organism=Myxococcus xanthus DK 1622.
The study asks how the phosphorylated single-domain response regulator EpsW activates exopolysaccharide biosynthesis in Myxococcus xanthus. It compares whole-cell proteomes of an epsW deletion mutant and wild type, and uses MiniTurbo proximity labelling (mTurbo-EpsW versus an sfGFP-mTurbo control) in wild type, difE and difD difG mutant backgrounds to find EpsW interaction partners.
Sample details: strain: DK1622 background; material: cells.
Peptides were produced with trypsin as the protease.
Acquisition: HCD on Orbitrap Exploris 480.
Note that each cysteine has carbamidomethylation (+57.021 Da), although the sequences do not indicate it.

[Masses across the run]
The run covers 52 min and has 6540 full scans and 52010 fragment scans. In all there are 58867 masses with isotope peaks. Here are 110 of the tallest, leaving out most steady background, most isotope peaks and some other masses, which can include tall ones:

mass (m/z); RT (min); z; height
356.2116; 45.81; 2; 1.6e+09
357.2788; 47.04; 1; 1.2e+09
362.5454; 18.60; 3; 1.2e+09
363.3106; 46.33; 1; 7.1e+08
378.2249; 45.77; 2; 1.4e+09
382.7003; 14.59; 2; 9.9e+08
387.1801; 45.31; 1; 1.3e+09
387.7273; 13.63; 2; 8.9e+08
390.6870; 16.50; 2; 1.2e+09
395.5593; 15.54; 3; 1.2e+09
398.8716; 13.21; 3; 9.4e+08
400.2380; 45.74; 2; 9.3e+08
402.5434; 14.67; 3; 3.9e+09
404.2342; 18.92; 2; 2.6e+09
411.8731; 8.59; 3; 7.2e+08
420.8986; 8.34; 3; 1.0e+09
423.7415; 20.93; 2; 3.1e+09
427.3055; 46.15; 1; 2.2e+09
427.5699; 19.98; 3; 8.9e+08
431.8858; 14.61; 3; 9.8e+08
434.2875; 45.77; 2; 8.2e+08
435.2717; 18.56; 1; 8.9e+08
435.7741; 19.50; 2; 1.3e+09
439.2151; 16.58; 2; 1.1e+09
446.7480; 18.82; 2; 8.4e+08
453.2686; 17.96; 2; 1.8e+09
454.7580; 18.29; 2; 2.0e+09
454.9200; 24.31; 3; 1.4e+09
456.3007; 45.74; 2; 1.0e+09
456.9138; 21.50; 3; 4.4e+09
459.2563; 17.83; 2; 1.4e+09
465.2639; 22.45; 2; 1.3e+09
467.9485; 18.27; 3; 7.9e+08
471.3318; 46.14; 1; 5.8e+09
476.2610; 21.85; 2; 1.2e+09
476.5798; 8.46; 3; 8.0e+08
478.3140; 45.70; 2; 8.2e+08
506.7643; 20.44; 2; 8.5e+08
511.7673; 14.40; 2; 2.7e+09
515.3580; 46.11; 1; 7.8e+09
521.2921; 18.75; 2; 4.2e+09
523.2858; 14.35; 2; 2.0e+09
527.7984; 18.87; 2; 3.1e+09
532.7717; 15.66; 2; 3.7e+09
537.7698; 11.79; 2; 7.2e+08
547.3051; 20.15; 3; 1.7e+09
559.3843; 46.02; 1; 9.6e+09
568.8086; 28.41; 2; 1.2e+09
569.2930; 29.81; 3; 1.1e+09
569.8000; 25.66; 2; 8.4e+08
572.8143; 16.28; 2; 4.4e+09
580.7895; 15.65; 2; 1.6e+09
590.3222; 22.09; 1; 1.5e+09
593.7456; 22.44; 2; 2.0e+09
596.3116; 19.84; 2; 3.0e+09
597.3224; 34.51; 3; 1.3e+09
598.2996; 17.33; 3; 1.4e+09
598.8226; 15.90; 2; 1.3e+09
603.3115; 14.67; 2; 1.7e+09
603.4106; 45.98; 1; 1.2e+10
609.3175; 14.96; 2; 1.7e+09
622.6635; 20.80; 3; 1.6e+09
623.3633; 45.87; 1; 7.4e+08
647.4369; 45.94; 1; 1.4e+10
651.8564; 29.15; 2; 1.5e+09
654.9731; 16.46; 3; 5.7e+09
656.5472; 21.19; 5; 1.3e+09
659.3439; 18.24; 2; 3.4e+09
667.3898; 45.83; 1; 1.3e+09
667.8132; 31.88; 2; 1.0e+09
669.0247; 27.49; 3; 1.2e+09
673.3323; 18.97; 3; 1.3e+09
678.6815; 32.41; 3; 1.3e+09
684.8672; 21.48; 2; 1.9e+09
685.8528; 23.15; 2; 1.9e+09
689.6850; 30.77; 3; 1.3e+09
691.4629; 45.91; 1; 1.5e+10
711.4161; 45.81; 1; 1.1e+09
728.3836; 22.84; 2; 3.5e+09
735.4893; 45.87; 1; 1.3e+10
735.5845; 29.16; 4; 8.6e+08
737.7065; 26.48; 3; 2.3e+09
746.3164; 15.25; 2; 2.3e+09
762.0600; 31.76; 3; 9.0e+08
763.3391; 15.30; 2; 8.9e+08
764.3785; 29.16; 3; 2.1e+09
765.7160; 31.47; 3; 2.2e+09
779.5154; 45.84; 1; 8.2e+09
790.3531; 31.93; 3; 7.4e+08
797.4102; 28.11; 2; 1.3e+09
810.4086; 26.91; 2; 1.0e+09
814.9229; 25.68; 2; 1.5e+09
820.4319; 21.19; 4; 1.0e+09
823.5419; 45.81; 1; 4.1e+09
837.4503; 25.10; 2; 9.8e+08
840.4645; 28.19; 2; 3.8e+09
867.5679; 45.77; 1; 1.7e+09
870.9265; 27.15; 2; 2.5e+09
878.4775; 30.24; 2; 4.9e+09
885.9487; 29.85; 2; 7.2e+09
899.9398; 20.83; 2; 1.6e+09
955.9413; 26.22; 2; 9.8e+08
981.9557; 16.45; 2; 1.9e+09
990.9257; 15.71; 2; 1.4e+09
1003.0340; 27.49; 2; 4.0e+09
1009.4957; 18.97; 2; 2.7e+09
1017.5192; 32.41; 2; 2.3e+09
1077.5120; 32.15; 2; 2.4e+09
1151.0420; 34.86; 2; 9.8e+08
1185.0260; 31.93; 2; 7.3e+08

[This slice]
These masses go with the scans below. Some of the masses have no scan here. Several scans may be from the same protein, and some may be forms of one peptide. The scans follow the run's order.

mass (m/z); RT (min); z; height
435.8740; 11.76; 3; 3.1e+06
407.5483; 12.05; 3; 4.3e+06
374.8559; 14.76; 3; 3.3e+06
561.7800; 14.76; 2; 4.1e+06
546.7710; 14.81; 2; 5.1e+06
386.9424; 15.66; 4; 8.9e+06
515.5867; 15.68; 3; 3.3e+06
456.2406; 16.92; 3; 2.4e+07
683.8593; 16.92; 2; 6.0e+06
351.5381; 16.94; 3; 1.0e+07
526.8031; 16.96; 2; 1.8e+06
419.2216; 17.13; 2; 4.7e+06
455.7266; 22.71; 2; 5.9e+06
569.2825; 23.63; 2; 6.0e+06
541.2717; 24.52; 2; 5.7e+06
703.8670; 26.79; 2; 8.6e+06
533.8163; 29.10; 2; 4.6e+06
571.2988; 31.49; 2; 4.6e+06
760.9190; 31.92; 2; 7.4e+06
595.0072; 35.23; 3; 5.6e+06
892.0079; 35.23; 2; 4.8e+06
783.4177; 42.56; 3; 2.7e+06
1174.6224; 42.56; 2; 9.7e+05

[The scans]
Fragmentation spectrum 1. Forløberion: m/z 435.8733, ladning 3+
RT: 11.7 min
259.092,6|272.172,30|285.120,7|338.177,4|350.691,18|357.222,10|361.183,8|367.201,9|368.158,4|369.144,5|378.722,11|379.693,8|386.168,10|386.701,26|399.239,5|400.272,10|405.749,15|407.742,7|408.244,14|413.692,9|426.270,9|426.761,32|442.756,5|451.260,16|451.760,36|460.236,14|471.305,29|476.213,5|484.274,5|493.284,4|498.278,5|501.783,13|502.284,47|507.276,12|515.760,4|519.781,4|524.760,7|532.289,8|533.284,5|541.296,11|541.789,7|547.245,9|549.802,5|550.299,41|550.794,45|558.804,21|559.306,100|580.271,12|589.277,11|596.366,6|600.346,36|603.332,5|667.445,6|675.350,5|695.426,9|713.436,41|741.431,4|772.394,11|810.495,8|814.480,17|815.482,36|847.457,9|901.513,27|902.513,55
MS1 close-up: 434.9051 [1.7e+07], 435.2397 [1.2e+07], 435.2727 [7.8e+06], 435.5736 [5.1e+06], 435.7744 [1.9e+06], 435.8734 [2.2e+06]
Proposed peptide: GAEEFPKAN[Deamidated]GER
Reliability: probable, 90%
Protein: Dipeptidyl-peptidase (MXAN_3774, Q1D5W7)
Peaks accounted for: {"361.183": "y3+", "476.213": "y4+", "547.245": "y5+", "675.350": "y6+", "338.177": "y6++", "772.394": "y7+", "386.701": "y7++", "460.236": "y8++", "524.760": "y9++", "589.277": "y10++", "515.760": "y9-H2O++", "580.271": "y10-H2O++", "369.144": "b4-H2O+"}

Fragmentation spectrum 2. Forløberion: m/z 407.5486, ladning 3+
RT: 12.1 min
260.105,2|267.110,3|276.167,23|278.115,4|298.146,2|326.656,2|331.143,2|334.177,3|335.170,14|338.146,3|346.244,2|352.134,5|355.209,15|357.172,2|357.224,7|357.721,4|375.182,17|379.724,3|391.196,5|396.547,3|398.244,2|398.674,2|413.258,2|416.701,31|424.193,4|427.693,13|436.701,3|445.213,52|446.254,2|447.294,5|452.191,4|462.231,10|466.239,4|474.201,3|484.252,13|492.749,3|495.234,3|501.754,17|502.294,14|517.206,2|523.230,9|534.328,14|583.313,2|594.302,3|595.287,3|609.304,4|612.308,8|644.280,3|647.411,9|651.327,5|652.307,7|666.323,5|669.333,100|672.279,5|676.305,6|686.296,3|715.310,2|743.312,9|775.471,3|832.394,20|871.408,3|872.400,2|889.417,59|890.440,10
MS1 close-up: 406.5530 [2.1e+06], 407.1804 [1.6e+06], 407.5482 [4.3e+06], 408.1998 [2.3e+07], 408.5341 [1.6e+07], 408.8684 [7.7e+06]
Proposed peptide: GCIDQLSTAKK
Reliability: probable, 90%
Protein: Dipeptidyl-peptidase (MXAN_3774, Q1D5W7)
Peaks accounted for: {"346.244": "y3+", "447.294": "y4+", "534.328": "y5+", "647.411": "y6+", "775.471": "y7+", "502.294": "y9++", "331.143": "b3+", "379.724": "y7-NH3++"}
Likely also present: GYIGYGQEHAK [z=3] - b3+ 334.177, y3+ 355.209, b4+ 391.196, y4+ 484.252, y5+ 612.308, y6+ 669.333, y7+ 832.394, y8+ 889.417

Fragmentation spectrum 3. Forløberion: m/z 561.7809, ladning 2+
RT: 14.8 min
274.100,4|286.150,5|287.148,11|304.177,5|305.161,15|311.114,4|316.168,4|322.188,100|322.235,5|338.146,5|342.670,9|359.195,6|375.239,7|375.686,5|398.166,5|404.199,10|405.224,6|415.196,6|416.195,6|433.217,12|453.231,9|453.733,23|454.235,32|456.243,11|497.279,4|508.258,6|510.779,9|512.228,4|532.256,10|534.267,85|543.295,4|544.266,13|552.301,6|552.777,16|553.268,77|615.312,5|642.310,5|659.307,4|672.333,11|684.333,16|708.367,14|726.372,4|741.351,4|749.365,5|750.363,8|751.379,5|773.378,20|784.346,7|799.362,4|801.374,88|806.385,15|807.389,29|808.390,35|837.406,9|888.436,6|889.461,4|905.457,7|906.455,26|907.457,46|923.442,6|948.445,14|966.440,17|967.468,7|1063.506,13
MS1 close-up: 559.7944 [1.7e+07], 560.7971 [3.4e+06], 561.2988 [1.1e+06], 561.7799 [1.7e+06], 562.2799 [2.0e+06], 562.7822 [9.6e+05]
Proposed peptide: REESLGEFR
Reliability: confident, 99%
Protein: UDP-N-acetylmuramate--L-alanine ligase (murC, Q1D0T1)
Peaks accounted for: {"322.188": "y2+", "508.258": "y4+", "708.367": "y6+", "837.406": "y7+", "966.440": "y8+", "286.150": "b2+", "415.196": "b3+", "615.312": "b5+", "672.333": "b6+", "801.374": "b7+", "948.445": "b8+", "304.177": "y2-H2O+", "305.161": "y2-NH3+", "433.217": "y3-H2O+", "398.166": "b3-NH3+", "784.346": "b7-NH3+", "773.378": "a7+", "552.777": "precursor-H2O++", "553.268": "precursor-NH3++"}

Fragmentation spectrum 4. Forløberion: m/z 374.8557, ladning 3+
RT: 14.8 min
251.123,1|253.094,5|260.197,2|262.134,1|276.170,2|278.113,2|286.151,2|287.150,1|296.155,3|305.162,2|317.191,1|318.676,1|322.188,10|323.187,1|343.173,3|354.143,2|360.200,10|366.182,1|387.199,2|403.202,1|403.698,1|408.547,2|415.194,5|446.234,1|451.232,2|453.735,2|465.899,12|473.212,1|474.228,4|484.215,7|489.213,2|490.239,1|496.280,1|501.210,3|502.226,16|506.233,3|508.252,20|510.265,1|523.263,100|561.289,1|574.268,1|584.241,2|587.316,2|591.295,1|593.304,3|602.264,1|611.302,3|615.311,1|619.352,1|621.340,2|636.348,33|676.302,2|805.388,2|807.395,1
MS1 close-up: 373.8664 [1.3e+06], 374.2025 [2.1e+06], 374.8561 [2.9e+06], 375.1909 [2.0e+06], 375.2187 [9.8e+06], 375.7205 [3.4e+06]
The same neutral mass as scan 3, in a different charge state and at about the same time. The peaks in common include scan 3's b2+, b3+, b5+, y2+ and y4+.
Proposed peptide: REESLGEFR
Reliability: confident, 99%
Protein: UDP-N-acetylmuramate--L-alanine ligase (murC, Q1D0T1)
Peaks accounted for: {"322.188": "y2+", "451.232": "y3+", "508.252": "y4+", "621.340": "y5+", "286.151": "b2+", "415.194": "b3+", "502.226": "b4+", "615.311": "b5+", "305.162": "y2-NH3+", "490.239": "y4-H2O+", "484.215": "b4-H2O+", "387.199": "a3+", "474.228": "a4+", "587.316": "a5+"}

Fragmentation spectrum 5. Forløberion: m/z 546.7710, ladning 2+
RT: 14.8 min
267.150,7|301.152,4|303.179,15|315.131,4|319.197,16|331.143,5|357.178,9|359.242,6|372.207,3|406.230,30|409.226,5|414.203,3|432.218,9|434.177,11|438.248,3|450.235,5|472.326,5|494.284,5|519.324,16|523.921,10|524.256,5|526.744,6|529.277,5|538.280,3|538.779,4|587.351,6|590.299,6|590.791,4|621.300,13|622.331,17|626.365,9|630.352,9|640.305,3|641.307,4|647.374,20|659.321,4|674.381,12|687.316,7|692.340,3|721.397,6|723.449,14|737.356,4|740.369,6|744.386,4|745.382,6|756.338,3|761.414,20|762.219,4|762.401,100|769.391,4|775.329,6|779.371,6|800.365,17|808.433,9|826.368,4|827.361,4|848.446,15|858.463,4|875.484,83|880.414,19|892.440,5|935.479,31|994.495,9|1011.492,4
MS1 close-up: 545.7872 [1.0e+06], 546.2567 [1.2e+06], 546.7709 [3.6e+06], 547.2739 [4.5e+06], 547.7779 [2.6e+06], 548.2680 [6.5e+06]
Against scan 2, this peptide measures about 128.10 Da lighter. The peaks in common include that scan's b3+. Shifted by that mass, divided by the ion's charge: scan 2's y4+ to 319.197 (y3+ here), y5+ to 406.230 (y4+ here), y7+ to 647.374 (y6+ here), y9++ to 438.248 (y8++ here).
Proposed peptide: GCIDQLSTAK
Reliability: confident, 99%
Protein: Dipeptidyl-peptidase (MXAN_3774, Q1D5W7)
Peaks accounted for: {"319.197": "y3+", "406.230": "y4+", "647.374": "y6+", "762.401": "y7+", "875.484": "y8+", "438.248": "y8++", "331.143": "b3+", "687.316": "b6+", "630.352": "y6-NH3+", "744.386": "y7-H2O+", "745.382": "y7-NH3+", "858.463": "y8-NH3+", "756.338": "b7-H2O+", "659.321": "a6+", "357.178": "internal-IDQ"}

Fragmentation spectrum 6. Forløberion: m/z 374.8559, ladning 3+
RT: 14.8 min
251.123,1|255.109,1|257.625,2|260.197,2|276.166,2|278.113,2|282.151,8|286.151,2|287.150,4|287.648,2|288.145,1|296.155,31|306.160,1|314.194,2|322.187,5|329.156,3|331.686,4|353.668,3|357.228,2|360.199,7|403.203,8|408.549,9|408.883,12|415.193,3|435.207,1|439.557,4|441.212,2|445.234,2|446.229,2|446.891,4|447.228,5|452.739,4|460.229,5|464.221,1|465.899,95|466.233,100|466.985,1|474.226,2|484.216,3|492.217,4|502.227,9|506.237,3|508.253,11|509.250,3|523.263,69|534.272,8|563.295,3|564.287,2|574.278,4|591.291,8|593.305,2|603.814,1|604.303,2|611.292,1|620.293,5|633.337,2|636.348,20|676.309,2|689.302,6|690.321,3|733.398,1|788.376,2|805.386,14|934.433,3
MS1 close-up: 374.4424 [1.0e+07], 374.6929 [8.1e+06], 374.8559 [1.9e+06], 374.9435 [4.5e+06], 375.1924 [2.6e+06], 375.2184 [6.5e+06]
Same precursor as scan 4 and at about the same time. Recurring here: scan 4's b2+, b3+, b4+, y2+ and y4+.
Proposed peptide: REESLGEFR
Reliability: probable, 90%
Protein: UDP-N-acetylmuramate--L-alanine ligase (murC, Q1D0T1)
Peaks accounted for: {"322.187": "y2+", "508.253": "y4+", "286.151": "b2+", "415.193": "b3+", "502.227": "b4+", "604.303": "y5-NH3+", "484.216": "b4-H2O+"}

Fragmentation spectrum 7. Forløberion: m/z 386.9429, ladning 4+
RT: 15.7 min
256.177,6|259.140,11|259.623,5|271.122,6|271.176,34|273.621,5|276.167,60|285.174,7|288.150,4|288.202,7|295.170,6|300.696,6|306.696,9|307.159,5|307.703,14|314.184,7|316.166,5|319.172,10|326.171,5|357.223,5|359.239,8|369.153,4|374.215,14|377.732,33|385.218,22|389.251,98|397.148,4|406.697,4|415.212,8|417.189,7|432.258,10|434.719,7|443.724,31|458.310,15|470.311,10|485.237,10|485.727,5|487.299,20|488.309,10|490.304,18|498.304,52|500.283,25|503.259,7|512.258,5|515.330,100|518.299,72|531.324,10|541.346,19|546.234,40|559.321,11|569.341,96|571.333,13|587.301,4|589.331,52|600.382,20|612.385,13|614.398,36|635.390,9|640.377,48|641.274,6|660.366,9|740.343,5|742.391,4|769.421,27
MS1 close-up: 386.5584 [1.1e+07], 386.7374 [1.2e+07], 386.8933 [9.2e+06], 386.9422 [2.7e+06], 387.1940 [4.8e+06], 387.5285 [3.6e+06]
Proposed peptide: MREELGSDHPFVK
Reliability: probable, 90%
Protein: Dipeptidyl-peptidase (MXAN_3774, Q1D5W7)
Peaks accounted for: {"490.304": "y4+", "314.184": "y5++", "742.391": "y6+", "415.212": "y7++", "443.724": "y8++", "288.150": "b2+", "417.189": "b3+", "546.234": "b4+", "273.621": "b4++", "406.697": "y7-NH3++", "434.719": "y8-H2O++", "271.122": "b2-NH3+"}
Likely also present: VRELAAEITR [z=3] - b2+ 256.177, y2+ 276.167, b3+ 385.218, y3+ 389.251, b4+ 498.304, b5+ 569.341, y5+ 589.331, b6+ 640.377, y6+ 660.366, b7+ 769.421

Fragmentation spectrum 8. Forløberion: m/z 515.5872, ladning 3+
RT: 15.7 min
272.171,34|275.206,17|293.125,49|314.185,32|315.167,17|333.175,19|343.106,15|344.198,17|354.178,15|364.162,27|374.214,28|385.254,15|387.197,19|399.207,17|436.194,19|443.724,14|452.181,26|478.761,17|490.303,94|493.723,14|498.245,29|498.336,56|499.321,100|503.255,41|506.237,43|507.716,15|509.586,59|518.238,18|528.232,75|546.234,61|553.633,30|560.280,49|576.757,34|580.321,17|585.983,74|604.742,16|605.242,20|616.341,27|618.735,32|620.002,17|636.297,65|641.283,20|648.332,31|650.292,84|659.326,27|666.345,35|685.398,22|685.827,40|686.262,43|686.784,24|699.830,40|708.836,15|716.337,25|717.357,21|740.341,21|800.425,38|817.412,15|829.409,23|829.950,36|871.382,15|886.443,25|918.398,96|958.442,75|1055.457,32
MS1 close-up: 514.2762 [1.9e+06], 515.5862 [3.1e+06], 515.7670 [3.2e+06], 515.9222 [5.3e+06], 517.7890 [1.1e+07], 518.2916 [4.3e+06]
Same neutral mass as scan 7, at another charge and at about the same time. Shared peaks include scan 7's b4+, y4+, y5++ and y8++.
Proposed peptide: MREELGSDHPFVK
Reliability: confident, 99%
Protein: Dipeptidyl-peptidase (MXAN_3774, Q1D5W7)
Peaks accounted for: {"490.303": "y4+", "314.185": "y5++", "886.443": "y8+", "443.724": "y8++", "546.234": "b4+", "716.337": "b6+", "918.398": "b8+", "1055.457": "b9+", "528.232": "b9++", "576.757": "b10++", "650.292": "b11++", "699.830": "b12++", "641.283": "b11-H2O++", "518.238": "a4+", "509.586": "precursor-H2O+++", "344.198": "internal-PFV"}

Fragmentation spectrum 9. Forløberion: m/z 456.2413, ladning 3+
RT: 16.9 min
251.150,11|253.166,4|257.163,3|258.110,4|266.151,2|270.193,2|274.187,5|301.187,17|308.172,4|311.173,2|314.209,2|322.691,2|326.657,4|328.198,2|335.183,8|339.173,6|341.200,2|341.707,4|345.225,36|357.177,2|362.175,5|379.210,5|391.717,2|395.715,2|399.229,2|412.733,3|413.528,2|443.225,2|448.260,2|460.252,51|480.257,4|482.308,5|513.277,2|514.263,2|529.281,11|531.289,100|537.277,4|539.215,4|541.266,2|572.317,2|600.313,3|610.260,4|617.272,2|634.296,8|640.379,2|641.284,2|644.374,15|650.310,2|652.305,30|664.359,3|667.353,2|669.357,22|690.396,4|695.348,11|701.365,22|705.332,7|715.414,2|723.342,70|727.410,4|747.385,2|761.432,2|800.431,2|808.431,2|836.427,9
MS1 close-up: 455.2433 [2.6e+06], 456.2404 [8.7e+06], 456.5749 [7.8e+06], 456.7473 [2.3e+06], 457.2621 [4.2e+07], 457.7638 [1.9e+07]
Proposed peptide: IHGATGDALADAVR
Reliability: confident, 99%
Protein: UDP-N-acetylmuramate--L-alanine ligase (murC, Q1D0T1)
Peaks accounted for: {"274.187": "y2+", "345.225": "y3+", "460.252": "y4+", "531.289": "y5+", "266.151": "y5++", "644.374": "y6+", "322.691": "y6++", "715.414": "y7+", "251.150": "b2+", "308.172": "b3+", "379.210": "b4+", "480.257": "b5+", "537.277": "b6+", "652.305": "b7+", "326.657": "b7++", "723.342": "b8+", "362.175": "b8++", "836.427": "b9+", "257.163": "y2-NH3+", "328.198": "y3-NH3+", "443.225": "y4-NH3+", "513.277": "y5-H2O+", "514.263": "y5-NH3+", "634.296": "b7-H2O+", "705.332": "b8-H2O+", "695.348": "a8+", "808.431": "a9+", "258.110": "internal-ADA", "357.177": "internal-GDAL"}

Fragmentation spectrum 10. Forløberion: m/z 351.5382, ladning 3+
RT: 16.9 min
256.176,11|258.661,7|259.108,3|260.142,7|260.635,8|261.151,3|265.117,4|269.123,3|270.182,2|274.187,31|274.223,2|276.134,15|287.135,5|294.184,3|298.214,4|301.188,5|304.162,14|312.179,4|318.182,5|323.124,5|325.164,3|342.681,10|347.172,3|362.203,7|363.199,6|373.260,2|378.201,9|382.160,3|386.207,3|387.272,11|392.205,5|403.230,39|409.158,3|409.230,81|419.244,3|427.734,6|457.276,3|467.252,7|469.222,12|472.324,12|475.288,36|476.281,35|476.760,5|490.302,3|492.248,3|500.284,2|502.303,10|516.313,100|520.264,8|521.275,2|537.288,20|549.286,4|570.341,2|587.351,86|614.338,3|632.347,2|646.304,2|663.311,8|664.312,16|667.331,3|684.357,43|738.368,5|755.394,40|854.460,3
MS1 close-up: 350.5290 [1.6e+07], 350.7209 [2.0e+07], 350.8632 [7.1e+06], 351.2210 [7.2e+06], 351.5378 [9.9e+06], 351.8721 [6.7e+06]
Proposed peptide: VVVAFQPHR
Reliability: confident, 99%
Protein: UDP-N-acetylmuramate--L-alanine ligase (murC, Q1D0T1)
Peaks accounted for: {"312.179": "y2+", "409.230": "y3+", "537.288": "y4+", "684.357": "y5+", "342.681": "y5++", "755.394": "y6+", "378.201": "y6++", "854.460": "y7+", "427.734": "y7++", "298.214": "b3+", "516.313": "b5+", "392.205": "y3-NH3+", "520.264": "y4-NH3+", "260.635": "y4-NH3++", "667.331": "y5-NH3+", "738.368": "y6-NH3+", "270.182": "internal-VVA", "276.134": "internal-FQ", "318.182": "internal-VAF", "347.172": "internal-AFQ"}

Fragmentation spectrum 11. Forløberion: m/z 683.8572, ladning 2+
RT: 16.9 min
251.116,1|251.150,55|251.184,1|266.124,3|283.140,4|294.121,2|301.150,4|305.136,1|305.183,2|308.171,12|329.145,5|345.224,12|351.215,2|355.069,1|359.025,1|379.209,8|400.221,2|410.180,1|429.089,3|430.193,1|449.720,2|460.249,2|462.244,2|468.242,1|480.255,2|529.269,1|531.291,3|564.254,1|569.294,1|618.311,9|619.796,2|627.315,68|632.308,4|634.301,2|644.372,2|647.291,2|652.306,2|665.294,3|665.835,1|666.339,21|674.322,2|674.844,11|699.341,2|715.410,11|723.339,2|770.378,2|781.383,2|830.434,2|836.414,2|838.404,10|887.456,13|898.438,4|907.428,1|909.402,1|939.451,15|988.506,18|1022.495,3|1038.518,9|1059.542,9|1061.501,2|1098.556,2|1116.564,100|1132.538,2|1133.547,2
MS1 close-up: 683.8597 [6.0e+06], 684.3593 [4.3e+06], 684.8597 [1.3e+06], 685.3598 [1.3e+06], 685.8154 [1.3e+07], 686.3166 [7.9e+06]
The same neutral mass as scan 9, in a different charge state and at about the same time. Recurring here: scan 9's b5+, b7+, b8+, y3+, y4+, y5+, y6+ and y7+.
Proposed peptide: IHGATGDALADAVR
Reliability: confident, 99%
Protein: UDP-N-acetylmuramate--L-alanine ligase (murC, Q1D0T1)
Peaks accounted for: {"345.224": "y3+", "460.249": "y4+", "531.291": "y5+", "644.372": "y6+", "715.410": "y7+", "830.434": "y8+", "887.456": "y9+", "988.506": "y10+", "1059.542": "y11+", "1116.564": "y12+", "627.315": "y13++", "251.150": "b2+", "308.171": "b3+", "379.209": "b4+", "480.255": "b5+", "652.306": "b7+", "723.339": "b8+", "1022.495": "b11+", "1098.556": "y12-H2O+", "618.311": "y13-H2O++", "462.244": "b5-H2O+", "351.215": "a4+", "266.124": "internal-HGA"}

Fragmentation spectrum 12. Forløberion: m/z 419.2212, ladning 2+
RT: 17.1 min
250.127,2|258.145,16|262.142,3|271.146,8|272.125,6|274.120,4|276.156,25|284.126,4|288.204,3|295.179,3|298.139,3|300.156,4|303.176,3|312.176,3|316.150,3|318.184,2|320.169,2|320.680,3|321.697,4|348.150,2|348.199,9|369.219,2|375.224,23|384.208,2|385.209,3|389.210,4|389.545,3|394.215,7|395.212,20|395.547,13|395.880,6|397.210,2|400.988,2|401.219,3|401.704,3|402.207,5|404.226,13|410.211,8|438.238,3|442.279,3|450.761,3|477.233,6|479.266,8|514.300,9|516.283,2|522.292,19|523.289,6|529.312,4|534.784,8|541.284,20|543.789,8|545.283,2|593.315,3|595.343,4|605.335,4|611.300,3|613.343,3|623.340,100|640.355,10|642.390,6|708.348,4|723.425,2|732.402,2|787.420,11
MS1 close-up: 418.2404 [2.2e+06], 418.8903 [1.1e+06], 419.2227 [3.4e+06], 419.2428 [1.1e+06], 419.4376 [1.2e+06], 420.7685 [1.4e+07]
Proposed peptide: DVTFVEK
Reliability: probable, 95%
Protein: UDP-N-acetylmuramate--L-alanine ligase (murC, Q1D0T1)
Peaks accounted for: {"276.156": "y2+", "375.224": "y3+", "522.292": "y4+", "623.340": "y5+", "312.176": "y5++", "316.150": "b3+", "258.145": "y2-H2O+", "605.335": "y5-H2O+", "298.139": "b3-H2O+", "477.233": "internal-TFVE"}

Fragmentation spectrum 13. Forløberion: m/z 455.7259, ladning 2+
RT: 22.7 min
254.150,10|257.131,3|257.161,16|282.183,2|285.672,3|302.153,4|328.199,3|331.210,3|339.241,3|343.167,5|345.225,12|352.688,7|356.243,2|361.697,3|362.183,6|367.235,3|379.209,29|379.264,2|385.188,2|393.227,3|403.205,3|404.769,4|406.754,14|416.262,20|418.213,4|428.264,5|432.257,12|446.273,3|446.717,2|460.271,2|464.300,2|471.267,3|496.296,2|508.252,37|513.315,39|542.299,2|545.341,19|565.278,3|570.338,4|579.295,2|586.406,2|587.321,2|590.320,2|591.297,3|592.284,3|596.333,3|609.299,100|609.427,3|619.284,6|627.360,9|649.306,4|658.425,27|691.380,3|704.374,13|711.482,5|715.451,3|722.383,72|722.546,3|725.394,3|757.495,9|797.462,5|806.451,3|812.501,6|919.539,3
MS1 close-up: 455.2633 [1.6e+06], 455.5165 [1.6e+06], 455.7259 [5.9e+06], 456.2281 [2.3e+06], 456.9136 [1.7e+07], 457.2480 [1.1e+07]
Proposed peptide: GMLTEFGR
Reliability: confident, 98%
Protein: Dipeptidyl-peptidase (MXAN_3774, Q1D5W7)
Peaks accounted for: {"379.209": "y3+", "508.252": "y4+", "609.299": "y5+", "722.383": "y6+", "361.697": "y6++", "302.153": "b3+", "403.205": "b4+", "362.183": "y3-NH3+", "704.374": "y6-H2O+", "352.688": "y6-H2O++", "418.213": "y7-H2O++", "385.188": "b4-H2O+", "446.717": "precursor-H2O++"}
Likely also present: VKHVVENLTGNLPALGR [z=4] - y3+ 345.225, y4+ 416.262, b4+ 464.300, y5+ 513.315, y8+ 797.462, b7+ 806.451, b8+ 919.539

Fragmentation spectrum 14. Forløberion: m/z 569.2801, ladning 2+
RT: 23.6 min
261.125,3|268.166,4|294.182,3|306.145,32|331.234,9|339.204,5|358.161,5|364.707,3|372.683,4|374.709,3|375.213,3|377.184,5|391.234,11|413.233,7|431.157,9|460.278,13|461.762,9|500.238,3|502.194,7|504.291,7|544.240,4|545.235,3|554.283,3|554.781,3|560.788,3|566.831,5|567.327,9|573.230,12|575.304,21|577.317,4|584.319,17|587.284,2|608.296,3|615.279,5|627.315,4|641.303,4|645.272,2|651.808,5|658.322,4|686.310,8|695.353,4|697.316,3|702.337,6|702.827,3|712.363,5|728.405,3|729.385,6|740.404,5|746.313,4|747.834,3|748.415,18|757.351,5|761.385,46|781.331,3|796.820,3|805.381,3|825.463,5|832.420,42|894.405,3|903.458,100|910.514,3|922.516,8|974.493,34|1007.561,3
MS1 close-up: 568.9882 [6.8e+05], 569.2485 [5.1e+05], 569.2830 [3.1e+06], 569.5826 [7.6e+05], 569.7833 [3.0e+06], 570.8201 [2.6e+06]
Proposed peptide: YAAAWDEIAK
Reliability: confident, 99%
Protein: Dipeptidyl-peptidase (MXAN_3774, Q1D5W7)
Peaks accounted for: {"331.234": "y3+", "460.278": "y4+", "575.304": "y5+", "761.385": "y6+", "832.420": "y7+", "903.458": "y8+", "974.493": "y9+", "306.145": "b3+", "377.184": "b4+", "372.683": "y6-NH3++", "358.161": "internal-DEI", "431.157": "internal-WDE", "502.194": "internal-AWDE", "544.240": "internal-WDEI"}

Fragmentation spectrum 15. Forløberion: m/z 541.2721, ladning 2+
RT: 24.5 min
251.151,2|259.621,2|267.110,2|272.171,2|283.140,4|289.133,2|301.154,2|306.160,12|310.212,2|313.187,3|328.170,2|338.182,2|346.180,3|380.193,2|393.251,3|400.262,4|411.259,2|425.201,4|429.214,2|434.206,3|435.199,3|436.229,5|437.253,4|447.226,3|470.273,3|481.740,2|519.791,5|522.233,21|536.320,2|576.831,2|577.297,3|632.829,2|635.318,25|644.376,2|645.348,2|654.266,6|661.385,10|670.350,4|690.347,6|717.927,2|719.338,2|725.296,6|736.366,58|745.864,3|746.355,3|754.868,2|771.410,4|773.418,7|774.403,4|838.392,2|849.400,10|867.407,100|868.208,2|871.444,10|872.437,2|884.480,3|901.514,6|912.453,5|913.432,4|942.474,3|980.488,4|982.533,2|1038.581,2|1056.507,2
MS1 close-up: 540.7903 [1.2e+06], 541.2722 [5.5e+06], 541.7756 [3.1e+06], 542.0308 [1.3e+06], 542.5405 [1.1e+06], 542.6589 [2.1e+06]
Proposed peptide: TLMTLSEMR
Reliability: confident, 99%
Protein: Dipeptidyl-peptidase (MXAN_3774, Q1D5W7)
Peaks accounted for: {"306.160": "y2+", "435.199": "y3+", "522.233": "y4+", "635.318": "y5+", "736.366": "y6+", "867.407": "y7+", "434.206": "y7++", "980.488": "y8+", "346.180": "b3+", "447.226": "b4+", "289.133": "y2-NH3+", "719.338": "y6-NH3+", "849.400": "y7-H2O+", "425.201": "y7-H2O++", "481.740": "y8-H2O++", "328.170": "b3-H2O+", "429.214": "b4-H2O+"}
Likely also present: HELCNALGILHKEEGVALR [z=4] - b2+ 267.110, b3+ 380.193, y6+ 644.376, b5+ 654.266, y7+ 773.418, b7+ 838.392, y8+ 901.514

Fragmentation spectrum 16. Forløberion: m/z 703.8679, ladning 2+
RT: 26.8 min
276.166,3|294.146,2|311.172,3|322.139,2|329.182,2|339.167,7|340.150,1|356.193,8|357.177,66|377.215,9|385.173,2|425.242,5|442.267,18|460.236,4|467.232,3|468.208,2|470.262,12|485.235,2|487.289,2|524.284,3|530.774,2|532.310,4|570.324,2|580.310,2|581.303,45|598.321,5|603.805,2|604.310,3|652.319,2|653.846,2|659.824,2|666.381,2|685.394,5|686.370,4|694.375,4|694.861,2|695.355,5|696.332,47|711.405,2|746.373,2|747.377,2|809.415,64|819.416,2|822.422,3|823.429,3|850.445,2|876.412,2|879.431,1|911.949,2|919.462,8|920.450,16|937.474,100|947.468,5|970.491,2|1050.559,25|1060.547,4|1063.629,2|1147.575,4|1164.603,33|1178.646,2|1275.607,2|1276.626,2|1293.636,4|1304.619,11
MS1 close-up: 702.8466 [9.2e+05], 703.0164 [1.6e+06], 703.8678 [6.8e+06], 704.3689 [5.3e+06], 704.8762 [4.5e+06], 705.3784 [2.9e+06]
Proposed peptide: LENIQLDGFTTR
Reliability: confident, 99%
Protein: UDP-N-acetylmuramate--L-alanine ligase (murC, Q1D0T1)
Peaks accounted for: {"276.166": "y2+", "377.215": "y3+", "524.284": "y4+", "581.303": "y5+", "696.332": "y6+", "809.415": "y7+", "937.474": "y8+", "1050.559": "y9+", "1164.603": "y10+", "1293.636": "y11+", "357.177": "b3+", "470.262": "b4+", "598.321": "b5+", "711.405": "b6+", "919.462": "y8-H2O+", "920.450": "y8-NH3+", "460.236": "y8-H2O++", "1147.575": "y10-NH3+", "1276.626": "y11-NH3+", "339.167": "b3-H2O+", "340.150": "b3-NH3+", "580.310": "b5-H2O+", "694.375": "b6-NH3+", "329.182": "a3+", "442.267": "a4+", "570.324": "a5+", "694.861": "precursor-H2O++", "695.355": "precursor-NH3++", "356.193": "internal-NIQ", "485.235": "internal-ENIQ"}

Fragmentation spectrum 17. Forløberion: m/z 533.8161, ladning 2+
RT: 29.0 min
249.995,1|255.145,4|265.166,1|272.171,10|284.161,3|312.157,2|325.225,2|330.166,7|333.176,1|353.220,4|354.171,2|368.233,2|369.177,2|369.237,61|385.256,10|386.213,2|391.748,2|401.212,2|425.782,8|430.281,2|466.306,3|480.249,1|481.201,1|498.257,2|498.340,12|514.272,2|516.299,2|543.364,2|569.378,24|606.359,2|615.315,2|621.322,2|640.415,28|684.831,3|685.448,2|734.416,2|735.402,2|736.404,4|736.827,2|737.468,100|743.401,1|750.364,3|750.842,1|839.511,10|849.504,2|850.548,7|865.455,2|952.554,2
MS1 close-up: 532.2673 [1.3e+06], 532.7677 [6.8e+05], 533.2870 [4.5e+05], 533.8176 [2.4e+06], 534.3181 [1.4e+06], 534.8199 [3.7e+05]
Proposed peptide: TDLPAALLPR
Reliability: confident, 99%
Protein: UDP-N-acetylmuramate--L-alanine ligase (murC, Q1D0T1)
Peaks accounted for: {"272.171": "y2+", "385.256": "y3+", "498.340": "y4+", "569.378": "y5+", "640.415": "y6+", "737.468": "y7+", "369.237": "y7++", "850.548": "y8+", "425.782": "y8++", "330.166": "b3+", "498.257": "b5+", "255.145": "y2-NH3+", "368.233": "y3-NH3+", "312.157": "b3-H2O+", "480.249": "b5-H2O+", "353.220": "internal-LPAA", "466.306": "internal-PAALL"}

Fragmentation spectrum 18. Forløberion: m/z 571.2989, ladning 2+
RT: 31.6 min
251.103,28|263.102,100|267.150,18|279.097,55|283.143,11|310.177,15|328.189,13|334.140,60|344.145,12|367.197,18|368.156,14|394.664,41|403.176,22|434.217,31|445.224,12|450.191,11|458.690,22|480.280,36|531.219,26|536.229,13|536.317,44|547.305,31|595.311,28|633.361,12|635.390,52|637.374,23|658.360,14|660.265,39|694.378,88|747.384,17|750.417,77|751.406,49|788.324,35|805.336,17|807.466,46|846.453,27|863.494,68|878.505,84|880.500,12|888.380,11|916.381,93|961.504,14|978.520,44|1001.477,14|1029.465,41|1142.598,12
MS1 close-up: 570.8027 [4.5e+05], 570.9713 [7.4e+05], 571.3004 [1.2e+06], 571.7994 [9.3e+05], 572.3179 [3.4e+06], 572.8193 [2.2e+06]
Proposed peptide: YDLDVTFLR
Reliability: confident, 99%
Protein: Dipeptidyl-peptidase (MXAN_3774, Q1D5W7)
Peaks accounted for: {"536.317": "y4+", "635.390": "y5+", "750.417": "y6+", "863.494": "y7+", "978.520": "y8+", "279.097": "b2+", "367.197": "y6-NH3++", "961.504": "y8-NH3+", "251.103": "a2+", "344.145": "internal-DLD"}
Likely also present: DFAIVDIGYK [z=2] - b2+ 263.102, y2+ 310.177, b3+ 334.140, y4+ 480.280, y5+ 595.311, y6+ 694.378

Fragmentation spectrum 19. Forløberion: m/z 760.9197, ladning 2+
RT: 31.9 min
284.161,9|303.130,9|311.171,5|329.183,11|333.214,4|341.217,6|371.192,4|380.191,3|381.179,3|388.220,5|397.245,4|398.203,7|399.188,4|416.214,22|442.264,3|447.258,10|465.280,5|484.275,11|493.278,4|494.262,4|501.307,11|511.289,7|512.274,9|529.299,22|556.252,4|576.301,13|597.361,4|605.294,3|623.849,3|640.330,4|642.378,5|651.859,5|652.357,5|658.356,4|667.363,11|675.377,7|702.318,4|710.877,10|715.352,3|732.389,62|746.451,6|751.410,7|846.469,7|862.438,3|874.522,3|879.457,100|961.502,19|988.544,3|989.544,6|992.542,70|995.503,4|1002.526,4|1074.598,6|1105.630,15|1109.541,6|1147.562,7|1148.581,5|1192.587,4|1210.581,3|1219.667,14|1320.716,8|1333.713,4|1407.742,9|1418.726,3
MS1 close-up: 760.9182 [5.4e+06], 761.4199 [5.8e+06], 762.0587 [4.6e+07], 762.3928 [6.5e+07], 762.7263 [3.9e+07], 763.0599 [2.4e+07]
Proposed peptide: ISTNLLFGVENSVK
Reliability: confident, 99%
Protein: Dipeptidyl-peptidase (MXAN_3774, Q1D5W7)
Peaks accounted for: {"333.214": "y3+", "447.258": "y4+", "576.301": "y5+", "675.377": "y6+", "732.389": "y7+", "879.457": "y8+", "992.542": "y9+", "1105.630": "y10+", "1219.667": "y11+", "1320.716": "y12+", "1407.742": "y13+", "416.214": "b4+", "529.299": "b5+", "642.378": "b6+", "846.469": "b8+", "1074.598": "b10+", "862.438": "y8-NH3+", "651.859": "y12-H2O++", "652.357": "y12-NH3++", "284.161": "b3-H2O+", "398.203": "b4-H2O+", "399.188": "b4-NH3+", "511.289": "b5-H2O+", "512.274": "b5-NH3+", "388.220": "a4+", "501.307": "a5+", "303.130": "internal-STN", "311.171": "internal-TNL-H2O", "329.183": "internal-TNL", "341.217": "internal-NLL", "442.264": "internal-TNLL"}

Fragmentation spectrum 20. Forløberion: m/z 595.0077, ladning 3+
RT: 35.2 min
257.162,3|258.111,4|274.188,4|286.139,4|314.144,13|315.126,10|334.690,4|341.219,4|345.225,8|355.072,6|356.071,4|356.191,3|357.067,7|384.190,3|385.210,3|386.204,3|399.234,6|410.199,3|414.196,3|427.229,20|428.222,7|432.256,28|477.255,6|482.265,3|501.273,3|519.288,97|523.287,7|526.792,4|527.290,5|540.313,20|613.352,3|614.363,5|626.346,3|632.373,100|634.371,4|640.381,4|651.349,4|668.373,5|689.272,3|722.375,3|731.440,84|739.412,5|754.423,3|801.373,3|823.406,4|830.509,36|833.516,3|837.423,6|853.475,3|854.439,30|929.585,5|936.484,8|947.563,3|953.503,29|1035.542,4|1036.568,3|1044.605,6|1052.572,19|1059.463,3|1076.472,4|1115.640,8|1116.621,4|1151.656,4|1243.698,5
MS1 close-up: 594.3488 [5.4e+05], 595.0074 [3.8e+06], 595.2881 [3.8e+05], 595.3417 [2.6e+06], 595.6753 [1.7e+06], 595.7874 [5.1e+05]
Proposed peptide: AQNLIQADVVVISSAVR
Reliability: confident, 99%
Protein: UDP-N-acetylmuramate--L-alanine ligase (murC, Q1D0T1)
Peaks accounted for: {"274.188": "y2+", "345.225": "y3+", "432.256": "y4+", "519.288": "y5+", "632.373": "y6+", "731.440": "y7+", "830.509": "y8+", "929.585": "y9+", "1044.605": "y10+", "1115.640": "y11+", "1243.698": "y12+", "314.144": "b3+", "427.229": "b4+", "540.313": "b5+", "668.373": "b6+", "739.412": "b7+", "854.439": "b8+", "953.503": "b9+", "1052.572": "b10+", "257.162": "y2-NH3+", "501.273": "y5-H2O+", "614.363": "y6-H2O+", "613.352": "y12-H2O++", "523.287": "b5-NH3+", "651.349": "b6-NH3+", "936.484": "b9-NH3+", "1035.542": "b10-NH3+", "399.234": "a4+", "640.381": "a6+", "286.139": "internal-ADV", "341.219": "internal-NLI", "356.191": "internal-QNL", "385.210": "internal-ADVV", "414.196": "internal-QADV"}

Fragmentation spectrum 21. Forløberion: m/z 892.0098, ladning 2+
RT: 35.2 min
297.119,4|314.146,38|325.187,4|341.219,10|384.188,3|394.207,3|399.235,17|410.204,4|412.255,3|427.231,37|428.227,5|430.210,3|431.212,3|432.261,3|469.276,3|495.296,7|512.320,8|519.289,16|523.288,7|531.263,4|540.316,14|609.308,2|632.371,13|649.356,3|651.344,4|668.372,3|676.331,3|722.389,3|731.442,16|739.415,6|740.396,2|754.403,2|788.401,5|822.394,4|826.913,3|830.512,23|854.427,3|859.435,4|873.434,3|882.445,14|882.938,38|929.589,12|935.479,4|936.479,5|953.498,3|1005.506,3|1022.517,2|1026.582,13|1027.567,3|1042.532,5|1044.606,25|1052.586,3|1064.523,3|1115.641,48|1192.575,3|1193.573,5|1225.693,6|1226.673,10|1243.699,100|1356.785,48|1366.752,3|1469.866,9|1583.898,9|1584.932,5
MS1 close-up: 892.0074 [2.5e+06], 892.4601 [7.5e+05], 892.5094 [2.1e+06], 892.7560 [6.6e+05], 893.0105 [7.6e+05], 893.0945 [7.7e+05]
The same neutral mass as scan 20, at another charge and at about the same time. Shared peaks include scan 20's y5+, y6+, y7+, y8+, y9+, y10+, y11+ and y12+.
Proposed peptide: AQNLIQADVVVISSAVR
Reliability: confident, 99%
Protein: UDP-N-acetylmuramate--L-alanine ligase (murC, Q1D0T1)
Peaks accounted for: {"432.261": "y4+", "519.289": "y5+", "632.371": "y6+", "731.442": "y7+", "830.512": "y8+", "929.589": "y9+", "1044.606": "y10+", "1115.641": "y11+", "1243.699": "y12+", "1356.785": "y13+", "1469.866": "y14+", "1583.898": "y15+", "314.146": "b3+", "427.231": "b4+", "540.316": "b5+", "668.372": "b6+", "739.415": "b7+", "854.427": "b8+", "953.498": "b9+", "1052.586": "b10+", "1026.582": "y10-H2O+", "1027.567": "y10-NH3+", "1225.693": "y12-H2O+", "1226.673": "y12-NH3+", "297.119": "b3-NH3+", "410.204": "b4-NH3+", "523.288": "b5-NH3+", "651.344": "b6-NH3+", "722.389": "b7-NH3+", "936.479": "b9-NH3+", "399.235": "a4+", "512.320": "a5+", "341.219": "internal-NLI", "469.276": "internal-QNLI"}

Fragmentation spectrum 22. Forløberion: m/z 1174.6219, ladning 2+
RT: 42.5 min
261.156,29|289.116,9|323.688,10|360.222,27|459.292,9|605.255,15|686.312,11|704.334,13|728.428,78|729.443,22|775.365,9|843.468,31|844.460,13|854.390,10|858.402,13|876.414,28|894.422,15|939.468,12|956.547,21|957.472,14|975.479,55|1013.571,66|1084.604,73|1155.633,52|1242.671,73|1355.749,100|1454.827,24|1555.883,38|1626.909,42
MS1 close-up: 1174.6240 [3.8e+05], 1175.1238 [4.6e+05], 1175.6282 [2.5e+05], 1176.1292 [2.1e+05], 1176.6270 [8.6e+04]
Proposed peptide: TTTTSMVATVLSAAGLDPTAVVGGK
Reliability: confident, 99%
Protein: UDP-N-acetylmuramate--L-alanine ligase (murC, Q1D0T1)
Peaks accounted for: {"261.156": "y3+", "360.222": "y4+", "459.292": "y5+", "728.428": "y8+", "843.468": "y9+", "956.547": "y10+", "1013.571": "y11+", "1084.604": "y12+", "1155.633": "y13+", "1242.671": "y14+", "1355.749": "y15+", "1454.827": "y16+", "1555.883": "y17+", "1626.909": "y18+", "894.422": "b9+", "605.255": "b6-H2O+", "704.334": "b7-H2O+", "775.365": "b8-H2O+", "876.414": "b9-H2O+", "975.479": "b10-H2O+"}

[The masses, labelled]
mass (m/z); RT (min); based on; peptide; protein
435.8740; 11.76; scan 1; GAEEFPKAN[Deamidated]GER; Dipeptidyl-peptidase (Q1D5W7)
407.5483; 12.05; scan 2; GCIDQLSTAKK; Dipeptidyl-peptidase (Q1D5W7)
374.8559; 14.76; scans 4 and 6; REESLGEFR; murC
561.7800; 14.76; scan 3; REESLGEFR; murC
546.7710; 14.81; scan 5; GCIDQLSTAK; Dipeptidyl-peptidase (Q1D5W7)
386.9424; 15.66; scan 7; MREELGSDHPFVK; Dipeptidyl-peptidase (Q1D5W7)
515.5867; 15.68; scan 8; MREELGSDHPFVK; Dipeptidyl-peptidase (Q1D5W7)
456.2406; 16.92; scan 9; IHGATGDALADAVR; murC
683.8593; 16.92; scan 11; IHGATGDALADAVR; murC
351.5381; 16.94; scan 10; VVVAFQPHR; murC
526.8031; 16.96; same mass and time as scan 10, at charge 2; VVVAFQPHR; murC
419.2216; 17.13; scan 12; DVTFVEK; murC
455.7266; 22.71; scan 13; GMLTEFGR; Dipeptidyl-peptidase (Q1D5W7)
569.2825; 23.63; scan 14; YAAAWDEIAK; Dipeptidyl-peptidase (Q1D5W7)
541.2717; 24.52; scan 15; TLMTLSEMR; Dipeptidyl-peptidase (Q1D5W7)
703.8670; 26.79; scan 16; LENIQLDGFTTR; murC
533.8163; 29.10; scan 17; TDLPAALLPR; murC
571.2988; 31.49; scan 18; YDLDVTFLR; Dipeptidyl-peptidase (Q1D5W7)
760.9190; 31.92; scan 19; ISTNLLFGVENSVK; Dipeptidyl-peptidase (Q1D5W7)
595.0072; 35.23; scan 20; AQNLIQADVVVISSAVR; murC
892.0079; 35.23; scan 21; AQNLIQADVVVISSAVR; murC
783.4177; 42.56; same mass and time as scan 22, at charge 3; TTTTSMVATVLSAAGLDPTAVVGGK; murC
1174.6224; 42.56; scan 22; TTTTSMVATVLSAAGLDPTAVVGGK; murC

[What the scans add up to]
- Scans 1, 2, 5, 7, 8, 13, 14, 15, 18 and 19: 9 peptides of Dipeptidyl-peptidase (MXAN_3774, Q1D5W7). These scans cover residues 97-107, 226-234, 290-306, 314-327, 366-375, 410-421 and 459-471 of its 714 residues.
- Scans 3, 4, 6, 9, 10, 11, 12, 16, 17, 20, 21 and 22: 8 peptides of UDP-N-acetylmuramate--L-alanine ligase (murC, Q1D0T1). These scans cover residues 69-85, 127-151, 255-266, 272-280, 360-368, 402-415, 421-427 and 429-438 of its 472 residues.